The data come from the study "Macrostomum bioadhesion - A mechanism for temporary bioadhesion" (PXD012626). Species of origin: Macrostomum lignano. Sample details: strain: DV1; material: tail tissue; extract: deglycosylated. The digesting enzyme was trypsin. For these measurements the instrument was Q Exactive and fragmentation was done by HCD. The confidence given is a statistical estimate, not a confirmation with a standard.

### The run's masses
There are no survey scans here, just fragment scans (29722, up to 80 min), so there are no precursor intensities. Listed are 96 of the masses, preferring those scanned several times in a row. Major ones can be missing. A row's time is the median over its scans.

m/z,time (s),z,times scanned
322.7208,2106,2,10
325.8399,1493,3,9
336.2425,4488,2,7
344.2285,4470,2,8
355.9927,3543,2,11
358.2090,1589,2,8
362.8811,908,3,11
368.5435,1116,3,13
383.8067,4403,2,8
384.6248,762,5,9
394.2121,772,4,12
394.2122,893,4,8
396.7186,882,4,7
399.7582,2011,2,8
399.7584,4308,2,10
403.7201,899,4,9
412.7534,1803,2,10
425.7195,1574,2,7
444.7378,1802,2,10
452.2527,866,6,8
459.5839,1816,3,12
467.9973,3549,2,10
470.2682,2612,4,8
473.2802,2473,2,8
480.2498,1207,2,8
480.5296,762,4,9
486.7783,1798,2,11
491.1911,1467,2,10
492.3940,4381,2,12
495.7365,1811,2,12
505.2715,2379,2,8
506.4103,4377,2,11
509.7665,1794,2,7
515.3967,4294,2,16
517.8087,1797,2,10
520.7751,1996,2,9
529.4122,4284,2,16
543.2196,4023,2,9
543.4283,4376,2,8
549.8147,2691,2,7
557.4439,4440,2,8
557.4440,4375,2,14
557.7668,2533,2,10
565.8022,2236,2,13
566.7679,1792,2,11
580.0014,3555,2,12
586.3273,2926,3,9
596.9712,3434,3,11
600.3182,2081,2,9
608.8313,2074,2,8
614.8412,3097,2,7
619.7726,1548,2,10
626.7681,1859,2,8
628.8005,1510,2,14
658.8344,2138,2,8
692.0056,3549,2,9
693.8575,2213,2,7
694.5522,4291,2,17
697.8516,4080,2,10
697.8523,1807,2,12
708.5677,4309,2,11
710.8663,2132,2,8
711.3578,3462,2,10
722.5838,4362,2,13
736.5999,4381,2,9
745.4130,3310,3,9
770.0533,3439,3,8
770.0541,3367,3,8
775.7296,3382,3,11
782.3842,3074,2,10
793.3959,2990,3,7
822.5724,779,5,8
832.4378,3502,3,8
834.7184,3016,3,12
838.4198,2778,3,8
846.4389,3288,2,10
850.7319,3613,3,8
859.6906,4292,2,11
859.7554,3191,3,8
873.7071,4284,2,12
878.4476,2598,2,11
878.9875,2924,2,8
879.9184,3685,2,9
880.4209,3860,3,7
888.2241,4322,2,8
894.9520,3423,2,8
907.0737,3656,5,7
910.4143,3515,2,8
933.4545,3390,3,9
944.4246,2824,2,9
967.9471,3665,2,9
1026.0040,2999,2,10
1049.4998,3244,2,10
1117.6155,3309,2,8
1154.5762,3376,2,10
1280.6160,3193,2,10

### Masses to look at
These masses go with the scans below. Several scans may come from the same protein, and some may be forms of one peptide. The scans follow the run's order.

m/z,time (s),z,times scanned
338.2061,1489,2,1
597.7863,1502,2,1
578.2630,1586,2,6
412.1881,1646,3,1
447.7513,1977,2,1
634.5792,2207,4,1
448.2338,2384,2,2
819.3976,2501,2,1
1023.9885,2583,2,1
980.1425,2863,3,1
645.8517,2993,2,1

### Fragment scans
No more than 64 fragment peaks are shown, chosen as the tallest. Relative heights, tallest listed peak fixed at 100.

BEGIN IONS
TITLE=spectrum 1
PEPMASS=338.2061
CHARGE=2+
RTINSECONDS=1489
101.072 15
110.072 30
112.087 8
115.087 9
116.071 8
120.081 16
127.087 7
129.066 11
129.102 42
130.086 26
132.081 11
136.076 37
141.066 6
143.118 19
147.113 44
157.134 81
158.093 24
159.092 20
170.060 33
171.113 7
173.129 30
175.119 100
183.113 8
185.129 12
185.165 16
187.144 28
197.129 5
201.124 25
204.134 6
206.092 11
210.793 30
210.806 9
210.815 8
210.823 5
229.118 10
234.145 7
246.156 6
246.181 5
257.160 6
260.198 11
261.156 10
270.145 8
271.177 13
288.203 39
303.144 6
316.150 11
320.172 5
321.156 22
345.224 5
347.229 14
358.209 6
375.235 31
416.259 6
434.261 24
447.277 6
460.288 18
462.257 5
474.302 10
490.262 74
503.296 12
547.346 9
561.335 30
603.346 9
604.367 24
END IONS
Peak identities: 147.11 = y1 +K, 260.20 = y2 +L, 347.23 = y3 +S, 434.26 = y4 +S, 547.35 = y5 +L, 604.37 = y6 +G, 129.07 = b2 +AG, 129.10 = y1-H2O, 130.09 = y1-NH3, 101.07 = a2
Peptide: AGLSSLK 90%

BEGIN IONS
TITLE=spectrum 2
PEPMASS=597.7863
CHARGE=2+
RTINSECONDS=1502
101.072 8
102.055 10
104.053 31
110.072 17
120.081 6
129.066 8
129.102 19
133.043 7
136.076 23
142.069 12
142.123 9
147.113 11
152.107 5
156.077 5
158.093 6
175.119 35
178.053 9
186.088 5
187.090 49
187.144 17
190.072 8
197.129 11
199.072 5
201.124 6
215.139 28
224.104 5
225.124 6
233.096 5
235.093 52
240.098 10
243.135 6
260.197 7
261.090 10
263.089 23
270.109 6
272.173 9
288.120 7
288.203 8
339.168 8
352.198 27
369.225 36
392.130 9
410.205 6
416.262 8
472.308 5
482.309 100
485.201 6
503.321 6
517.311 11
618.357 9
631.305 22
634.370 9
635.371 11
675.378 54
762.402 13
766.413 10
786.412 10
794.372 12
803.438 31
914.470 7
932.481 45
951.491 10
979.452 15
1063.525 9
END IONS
Peak identities: 175.12 = y1 +R, 288.20 = y2 +L, 416.26 = y3 +Q, 517.31 = y4 +T, 618.36 = y5 +T, 675.38 = y6 +G, 803.44 = y7 +Q, 932.48 = y8 +E, 1063.53 = y9 +M, 263.09 = b2 +MM, 392.13 = b3 +E, 158.09 = y1-NH3, 786.41 = y7-NH3, 914.47 = y8-H2O, 235.09 = a2, 101.07 = immonium Q, 102.06 = immonium E, 104.05 = immonium M
Peptide: MMEQGTTQLR 99%

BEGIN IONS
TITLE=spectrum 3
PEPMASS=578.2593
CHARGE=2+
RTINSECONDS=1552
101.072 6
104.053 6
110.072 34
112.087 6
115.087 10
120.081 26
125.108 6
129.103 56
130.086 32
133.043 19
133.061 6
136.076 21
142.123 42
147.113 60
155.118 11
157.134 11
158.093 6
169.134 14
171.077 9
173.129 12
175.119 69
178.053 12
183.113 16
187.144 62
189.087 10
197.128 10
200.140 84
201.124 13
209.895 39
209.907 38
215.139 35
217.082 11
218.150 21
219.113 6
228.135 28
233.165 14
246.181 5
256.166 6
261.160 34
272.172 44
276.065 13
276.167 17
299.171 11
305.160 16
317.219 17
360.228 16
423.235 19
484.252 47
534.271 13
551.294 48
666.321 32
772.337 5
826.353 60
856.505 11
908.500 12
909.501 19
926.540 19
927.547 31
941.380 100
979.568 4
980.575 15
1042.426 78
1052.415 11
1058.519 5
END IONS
Peak identities: 175.12 = y1 +R, 276.17 = y2 +T, 423.24 = y3 +F, 551.29 = y4 +Q, 666.32 = y5 +D, 826.35 = y6 +C[Carbamidomethyl], 941.38 = y7 +D, 1042.43 = y8 +T, 215.14 = b2 +IT, 158.09 = y1-NH3, 534.27 = y4-NH3, 197.13 = b2-H2O, 187.14 = a2, 101.07 = immonium Q, 112.09 = immonium R-NH3, 120.08 = immonium F, 133.04 = immonium C(cam)
Peptide: ITDC[Carbamidomethyl]DQFTR 99%

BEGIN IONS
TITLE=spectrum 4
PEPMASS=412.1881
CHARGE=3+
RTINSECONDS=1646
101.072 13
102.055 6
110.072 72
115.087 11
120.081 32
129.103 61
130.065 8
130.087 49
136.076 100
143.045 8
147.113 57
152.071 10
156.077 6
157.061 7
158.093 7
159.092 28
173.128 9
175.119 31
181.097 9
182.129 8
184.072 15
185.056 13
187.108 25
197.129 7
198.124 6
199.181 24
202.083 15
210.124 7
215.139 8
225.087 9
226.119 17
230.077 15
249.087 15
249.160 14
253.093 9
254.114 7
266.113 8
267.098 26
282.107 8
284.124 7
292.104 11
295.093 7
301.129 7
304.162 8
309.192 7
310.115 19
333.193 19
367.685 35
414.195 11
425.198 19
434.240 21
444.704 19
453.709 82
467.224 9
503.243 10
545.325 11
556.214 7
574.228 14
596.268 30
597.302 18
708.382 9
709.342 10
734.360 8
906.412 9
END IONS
Peak identities: 147.11 = y1 +K, 333.19 = y2 +W, 434.24 = y3 +T, 597.30 = y4 +Y, 734.36 = y5 +H, 367.69 = y5²⁺, 425.20 = y6²⁺ +D, 906.41 = y7 +G, 453.71 = y7²⁺, 503.24 = y8²⁺ +V, 230.08 = b2 +ND, 129.10 = y1-H2O, 130.09 = y1-NH3, 444.70 = y7-H2O²⁺, 202.08 = a2, 253.09 = internal-DH, 301.13 = internal-HY, 310.12 = internal-GDH, 110.07 = immonium H, 136.08 = immonium Y, 159.09 = immonium W
Peptide: NDVGDHYTWK 99%

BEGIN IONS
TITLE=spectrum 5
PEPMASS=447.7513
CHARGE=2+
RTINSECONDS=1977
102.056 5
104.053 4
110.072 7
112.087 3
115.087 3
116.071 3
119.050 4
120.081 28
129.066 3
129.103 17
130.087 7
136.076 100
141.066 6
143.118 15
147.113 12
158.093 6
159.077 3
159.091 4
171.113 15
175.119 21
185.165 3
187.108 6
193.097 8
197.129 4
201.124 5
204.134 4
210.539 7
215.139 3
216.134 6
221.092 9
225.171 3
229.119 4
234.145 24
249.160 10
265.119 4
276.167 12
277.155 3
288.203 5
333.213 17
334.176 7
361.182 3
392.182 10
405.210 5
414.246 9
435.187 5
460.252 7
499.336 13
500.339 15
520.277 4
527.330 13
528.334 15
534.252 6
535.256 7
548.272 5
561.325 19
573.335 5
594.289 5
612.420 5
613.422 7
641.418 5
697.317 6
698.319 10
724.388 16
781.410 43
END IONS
Peak identities: 147.11 = y1 +K, 234.15 = y2 +S, 333.21 = y3 +V, 561.33 = y5 +ID, 724.39 = y6 +Y, 781.41 = y7 +G, 171.11 = b2 +LG, 334.18 = b3 +Y, 129.10 = y1-H2O, 130.09 = y1-NH3, 216.13 = y2-H2O, 143.12 = a2, 187.11 = internal-VS, 193.10 = internal-GY-CO, 201.12 = internal-ID-CO, 221.09 = internal-GY, 229.12 = internal-ID, 249.16 = internal-YI-CO, 277.16 = internal-YI, 392.18 = internal-YID, 136.08 = immonium Y
Peptide: LGYIDVSK 99%
Likely also present: RISGLIYEETR, charge 3, m/z 446.25; its peaks: 175.12 = y1, 276.17 = y2, 405.21 = y3, 414.25 = b4, 527.33 = b5, 534.25 = y4, 697.32 = y5

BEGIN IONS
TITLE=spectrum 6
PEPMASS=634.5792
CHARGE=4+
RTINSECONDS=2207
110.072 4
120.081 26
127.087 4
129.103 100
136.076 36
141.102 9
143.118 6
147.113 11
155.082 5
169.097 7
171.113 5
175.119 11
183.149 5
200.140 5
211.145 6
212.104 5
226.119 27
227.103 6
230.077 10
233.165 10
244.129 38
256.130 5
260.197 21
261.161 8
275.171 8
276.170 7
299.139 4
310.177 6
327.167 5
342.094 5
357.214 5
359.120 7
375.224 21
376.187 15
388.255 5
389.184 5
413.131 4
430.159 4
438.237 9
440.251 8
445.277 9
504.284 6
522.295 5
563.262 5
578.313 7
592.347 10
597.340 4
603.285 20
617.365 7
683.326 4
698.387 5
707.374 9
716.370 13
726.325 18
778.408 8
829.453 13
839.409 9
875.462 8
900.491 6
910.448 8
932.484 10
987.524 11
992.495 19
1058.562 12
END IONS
Peak identities: 147.11 = y1 +K, 275.17 = y3 +GA, 388.26 = y4 +I, 445.28 = y5 +G, 592.35 = y6 +F, 707.37 = y7 +D, 778.41 = y8 +A, 875.46 = y9 +P, 438.24 = y9²⁺, 932.48 = y10 +G, 171.11 = b2 +VA, 597.34 = b6, 698.39 = b7 +T, 129.10 = y1-H2O, 200.14 = y2-H2O, 910.45 = y17-H2O²⁺, 141.10 = b3-H2O²⁺, 143.12 = a2, 226.12 = internal-GPA, 389.18 = internal-PQY, 120.08 = immonium F, 136.08 = immonium Y
Peptide: VAKPNSTPEKPQYYGPADFGIGAK 99%
Likely also present: LPASALLGQENR, charge 2, m/z 634.85; its peaks: 175.12 = y1, 211.15 = b2, 440.25 = b5, 603.29 = y5, 716.37 = y6, 829.45 = y7, 900.49 = y8, 987.52 = y9, 1058.56 = y10

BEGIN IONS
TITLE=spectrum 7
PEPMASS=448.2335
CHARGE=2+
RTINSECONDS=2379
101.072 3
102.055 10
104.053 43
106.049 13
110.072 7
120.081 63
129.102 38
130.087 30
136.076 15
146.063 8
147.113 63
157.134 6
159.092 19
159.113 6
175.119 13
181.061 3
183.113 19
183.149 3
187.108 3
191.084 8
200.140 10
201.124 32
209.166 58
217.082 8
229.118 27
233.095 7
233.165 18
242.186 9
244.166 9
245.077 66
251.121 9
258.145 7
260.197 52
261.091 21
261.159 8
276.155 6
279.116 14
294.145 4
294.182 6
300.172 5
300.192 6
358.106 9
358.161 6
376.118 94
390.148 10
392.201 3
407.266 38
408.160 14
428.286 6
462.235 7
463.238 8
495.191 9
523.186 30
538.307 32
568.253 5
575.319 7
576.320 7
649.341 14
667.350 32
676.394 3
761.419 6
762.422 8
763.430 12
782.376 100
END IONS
Peak identities: 147.11 = y1 +K, 260.20 = y2 +L, 407.27 = y3 +F, 538.31 = y4 +M, 667.35 = y5 +E, 782.38 = y6 +D, 229.12 = b2 +ID, 358.16 = b3 +E, 129.10 = y1-H2O, 130.09 = y1-NH3, 242.19 = y2-H2O, 649.34 = y5-H2O, 201.12 = a2, 217.08 = internal-DE-CO, 233.10 = internal-EM-CO, 233.17 = internal-FL-CO, 245.08 = internal-DE, 251.12 = internal-MF-CO, 261.09 = internal-EM, 261.16 = internal-FL, 279.12 = internal-MF, 358.11 = internal-DEM-H2O, 376.12 = internal-DEM, 390.15 = internal-EMF-H2O, 392.20 = internal-MFL, 408.16 = internal-EMF, 523.19 = internal-DEMF, 102.06 = immonium E, 104.05 = immonium M, 120.08 = immonium F
Peptide: IDEMFLK 99%

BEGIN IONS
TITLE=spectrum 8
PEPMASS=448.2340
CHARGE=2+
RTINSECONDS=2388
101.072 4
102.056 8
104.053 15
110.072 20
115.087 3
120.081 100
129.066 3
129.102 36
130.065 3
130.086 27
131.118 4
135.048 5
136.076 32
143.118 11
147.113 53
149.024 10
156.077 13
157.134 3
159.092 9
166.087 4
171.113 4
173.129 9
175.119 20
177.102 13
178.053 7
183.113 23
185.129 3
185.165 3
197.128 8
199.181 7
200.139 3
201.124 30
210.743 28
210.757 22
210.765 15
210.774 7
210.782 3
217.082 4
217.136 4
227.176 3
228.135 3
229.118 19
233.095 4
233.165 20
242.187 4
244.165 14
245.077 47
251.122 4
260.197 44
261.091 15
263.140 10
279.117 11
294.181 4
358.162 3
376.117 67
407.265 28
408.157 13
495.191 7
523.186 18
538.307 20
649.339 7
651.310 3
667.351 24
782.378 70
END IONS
Same precursor as scan 7 and at about the same time. The peaks in common include scan 7's b2, b3, y1, y2, y3, y4, y5 and y6.
Peak identities: 147.11 = y1 +K, 260.20 = y2 +L, 407.27 = y3 +F, 538.31 = y4 +M, 667.35 = y5 +E, 782.38 = y6 +D, 229.12 = b2 +ID, 358.16 = b3 +E, 129.10 = y1-H2O, 130.09 = y1-NH3, 242.19 = y2-H2O, 649.34 = y5-H2O, 201.12 = a2, 217.08 = internal-DE-CO, 233.10 = internal-EM-CO, 245.08 = internal-DE, 251.12 = internal-MF-CO, 261.09 = internal-EM, 279.12 = internal-MF, 376.12 = internal-DEM, 408.16 = internal-EMF, 523.19 = internal-DEMF, 102.06 = immonium E, 104.05 = immonium M, 120.08 = immonium F
Peptide: IDEMFLK 99%

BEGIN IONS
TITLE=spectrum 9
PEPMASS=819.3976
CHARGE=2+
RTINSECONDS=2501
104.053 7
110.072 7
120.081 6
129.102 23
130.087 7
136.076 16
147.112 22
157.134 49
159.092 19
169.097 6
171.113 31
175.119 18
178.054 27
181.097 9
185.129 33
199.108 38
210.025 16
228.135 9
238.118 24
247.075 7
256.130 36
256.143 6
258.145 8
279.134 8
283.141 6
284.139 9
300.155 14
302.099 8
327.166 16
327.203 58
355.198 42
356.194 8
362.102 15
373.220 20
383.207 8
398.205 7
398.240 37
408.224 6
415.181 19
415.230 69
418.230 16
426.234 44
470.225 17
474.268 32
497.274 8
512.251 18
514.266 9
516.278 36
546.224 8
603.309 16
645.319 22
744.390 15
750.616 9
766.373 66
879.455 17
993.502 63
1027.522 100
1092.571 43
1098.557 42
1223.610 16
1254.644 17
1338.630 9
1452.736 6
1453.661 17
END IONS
Peak identities: 175.12 = y1 +R, 373.22 = y3 +PT, 474.27 = y4 +T, 603.31 = y5 +E, 766.37 = y6 +Y, 879.46 = y7 +I, 993.50 = y8 +N, 1092.57 = y9 +V, 1223.61 = y10 +M, 1338.63 = y11 +D, 1453.66 = y12 +D, 185.13 = b2 +LA, 300.16 = b3 +D, 415.18 = b4 +D, 546.22 = b5 +M, 356.19 = y3-NH3, 157.13 = a2, 302.10 = internal-ADD, 327.20 = internal-VNI, 362.10 = internal-DDM, 104.05 = immonium M, 136.08 = immonium Y
Peptide: LADDMVNIYETPTR 99%
Likely also present: IAPTGVAPWVETPNGK, charge 2, m/z 818.94; its peaks: 147.11 = y1, 415.23 = y4, 516.28 = y5, 645.32 = y6, 744.39 = y7, 1027.52 = y9, 1098.56 = y10, 1254.64 = y12

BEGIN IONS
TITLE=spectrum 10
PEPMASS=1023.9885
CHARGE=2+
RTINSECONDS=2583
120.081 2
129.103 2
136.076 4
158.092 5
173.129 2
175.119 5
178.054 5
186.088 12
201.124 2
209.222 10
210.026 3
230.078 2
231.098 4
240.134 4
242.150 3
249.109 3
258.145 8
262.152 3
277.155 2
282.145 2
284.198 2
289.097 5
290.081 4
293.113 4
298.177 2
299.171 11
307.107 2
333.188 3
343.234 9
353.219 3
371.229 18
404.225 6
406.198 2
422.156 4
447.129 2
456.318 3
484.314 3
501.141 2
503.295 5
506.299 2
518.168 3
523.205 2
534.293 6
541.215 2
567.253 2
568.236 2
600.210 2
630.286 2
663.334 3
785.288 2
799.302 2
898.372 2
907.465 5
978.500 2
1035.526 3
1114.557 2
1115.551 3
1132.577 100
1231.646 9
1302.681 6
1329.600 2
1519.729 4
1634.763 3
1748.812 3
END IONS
Peak identities: 175.12 = y1 +R, 262.15 = y2 +S, 333.19 = y3 +A, 404.23 = y4 +A, 503.30 = y5 +V, 907.47 = y9, 978.50 = y10 +A, 1035.53 = y11 +G, 1132.58 = y12 +P, 1231.65 = y13 +V, 1302.68 = y14 +A, 1519.73 = y16 +GC[Carbamidomethyl], 1634.76 = y17 +D, 1748.81 = y18 +N, 186.09 = b2 +NA, 299.17 = b3 +I, 1114.56 = y12-H2O, 1115.55 = y12-NH3, 282.15 = b3-NH3, 567.25 = b6-H2O, 568.24 = b6-NH3, 799.30 = b8-NH3, 898.37 = b9-NH3, 158.09 = a2, 230.08 = internal-ND, 242.15 = internal-VAA, 289.10 = internal-GC[Carbamidomethyl]A, 447.13 = internal-NDGC[Carbamidomethyl], 120.08 = immonium F
Peptide: NAINDGC[Carbamidomethyl]AVPGAGAFEVAASR 99%

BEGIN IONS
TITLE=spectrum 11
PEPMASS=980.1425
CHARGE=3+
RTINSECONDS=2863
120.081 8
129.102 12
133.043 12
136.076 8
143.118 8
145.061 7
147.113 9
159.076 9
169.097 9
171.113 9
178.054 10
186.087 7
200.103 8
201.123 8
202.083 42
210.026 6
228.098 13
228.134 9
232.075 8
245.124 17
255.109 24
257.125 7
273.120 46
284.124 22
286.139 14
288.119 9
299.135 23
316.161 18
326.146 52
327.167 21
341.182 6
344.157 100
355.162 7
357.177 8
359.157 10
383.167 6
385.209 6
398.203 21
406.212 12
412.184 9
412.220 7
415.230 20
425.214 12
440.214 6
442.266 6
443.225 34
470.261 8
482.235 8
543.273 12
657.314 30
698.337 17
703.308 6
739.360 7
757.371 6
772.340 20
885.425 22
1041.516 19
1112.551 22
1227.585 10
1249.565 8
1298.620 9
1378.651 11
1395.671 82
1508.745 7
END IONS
Peak identities: 147.11 = y1 +K, 406.21 = y3 +C[Carbamidomethyl]V, 543.27 = y4 +H, 657.31 = y5 +N, 772.34 = y6 +D, 885.43 = y7 +L, 1041.52 = y9 +GV, 1112.55 = y10 +A, 1227.59 = y11 +D, 1298.62 = y12 +A, 1395.67 = y13 +P, 698.34 = y13²⁺, 1508.75 = y14 +L, 145.06 = b2 +SG, 202.08 = b3 +G, 273.12 = b4 +A, 344.16 = b5 +A, 443.23 = b6 +V, 129.10 = y1-H2O, 1378.65 = y13-NH3, 255.11 = b4-H2O, 326.15 = b5-H2O, 425.21 = b6-H2O, 482.24 = b7-H2O, 245.12 = a4, 316.16 = a5, 415.23 = a6, 143.12 = internal-AV-CO, 159.08 = internal-TG, 169.10 = internal-PA, 171.11 = internal-AV, 186.09 = internal-GGA, 200.10 = internal-GAA, 228.13 = internal-AVG, 232.08 = internal-AC[Carbamidomethyl], 257.13 = internal-GGAA, 284.12 = internal-PAD, 286.14 = internal-GLD, 288.12 = internal-TGE, 355.16 = internal-PADA, 359.16 = internal-ATGE, 385.21 = internal-VGLD, 412.18 = internal-PADAG, 133.04 = immonium C(cam)
Peptide: SGGAAVGLDLATGEAC[Carbamidomethyl]LPADAGVLDNHC[Carbamidomethyl]VK 99%

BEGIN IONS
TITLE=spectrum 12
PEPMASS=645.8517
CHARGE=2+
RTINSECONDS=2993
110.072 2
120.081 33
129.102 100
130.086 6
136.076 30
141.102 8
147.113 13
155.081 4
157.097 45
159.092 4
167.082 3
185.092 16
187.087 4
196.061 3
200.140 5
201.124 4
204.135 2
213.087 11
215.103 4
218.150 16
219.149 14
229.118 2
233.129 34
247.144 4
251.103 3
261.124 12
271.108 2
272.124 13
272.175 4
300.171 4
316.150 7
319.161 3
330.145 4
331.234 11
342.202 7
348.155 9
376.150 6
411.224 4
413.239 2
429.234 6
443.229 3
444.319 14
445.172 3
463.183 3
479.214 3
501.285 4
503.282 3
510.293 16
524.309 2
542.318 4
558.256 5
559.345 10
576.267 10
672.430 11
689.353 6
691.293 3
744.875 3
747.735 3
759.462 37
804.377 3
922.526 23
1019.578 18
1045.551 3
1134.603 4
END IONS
Peak identities: 147.11 = y1 +K, 218.15 = y2 +A, 331.23 = y3 +L, 444.32 = y4 +L, 559.35 = y5 +D, 672.43 = y6 +L, 759.46 = y7 +S, 922.53 = y8 +Y, 1019.58 = y9 +P, 510.29 = y9²⁺, 1134.60 = y10 +D, 157.10 = b2 +GV, 272.12 = b3 +D, 130.09 = y1-NH3, 200.14 = y2-H2O, 201.12 = y2-NH3, 542.32 = y5-NH3, 501.29 = y9-H2O²⁺, 129.10 = a2, 185.09 = internal-DP-CO, 213.09 = internal-DP, 215.10 = internal-VD, 229.12 = internal-LD, 233.13 = internal-PY-CO, 251.10 = internal-YS, 261.12 = internal-PY, 316.15 = internal-SLD, 330.15 = internal-PYS-H2O, 342.20 = internal-LDL, 348.16 = internal-PYS, 376.15 = internal-DPY, 413.24 = internal-DLLA, 429.23 = internal-SLDL, 463.18 = internal-DPYS, 479.21 = internal-YSLD, 576.27 = internal-PYSLD, 689.35 = internal-PYSLDL, 136.08 = immonium Y
Peptide: GVDPYSLDLLAK 99%

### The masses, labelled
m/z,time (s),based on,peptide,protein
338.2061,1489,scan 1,AGLSSLK,Methionine aminopeptidase 2 (A0A1I8FXI6)
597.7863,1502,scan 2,MMEQGTTQLR,EF-hand domain-containing protein 1 (A0A1I8HKJ3)
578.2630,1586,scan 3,ITDC[Carbamidomethyl]DQFTR,EF-hand domain-containing protein 1 (A0A1I8HKJ3)
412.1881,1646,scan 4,NDVGDHYTWK,EF-hand domain-containing protein 1 (A0A1I8HKJ3)
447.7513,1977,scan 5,LGYIDVSK,EF-hand domain-containing protein 1 (A0A1I8HKJ3)
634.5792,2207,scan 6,VAKPNSTPEKPQYYGPADFGIGAK,EF-hand domain-containing protein 1 (A0A1I8HKJ3)
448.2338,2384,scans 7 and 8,IDEMFLK,EF-hand domain-containing protein 1 (A0A1I8HKJ3)
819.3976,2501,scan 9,LADDMVNIYETPTR,EF-hand domain-containing protein 1 (A0A1I8HKJ3)
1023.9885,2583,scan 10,NAINDGC[Carbamidomethyl]AVPGAGAFEVAASR,Methionine aminopeptidase 2 (A0A1I8FXI6)
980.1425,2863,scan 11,SGGAAVGLDLATGEAC[Carbamidomethyl]LPADAGVLDNHC[Carbamidomethyl]VK,Methionine aminopeptidase 2 (A0A1I8FXI6)
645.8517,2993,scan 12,GVDPYSLDLLAK,Methionine aminopeptidase 2 (A0A1I8FXI6)

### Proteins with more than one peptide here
- Scans 1, 10, 11 and 12: 4 peptides of Methionine aminopeptidase 2 (A0A1I8FXI6). These scans cover residues 759-770, 863-883, 936-965 and 988-994 of its 996 residues.
- Scans 2, 3, 4, 5, 6, 7, 8 and 9: 7 peptides of EF-hand domain-containing protein 1 (A0A1I8HKJ3). These scans cover residues 153-162, 179-187, 410-419, 442-455, 470-493, 580-586 and 592-599 of its 640 residues.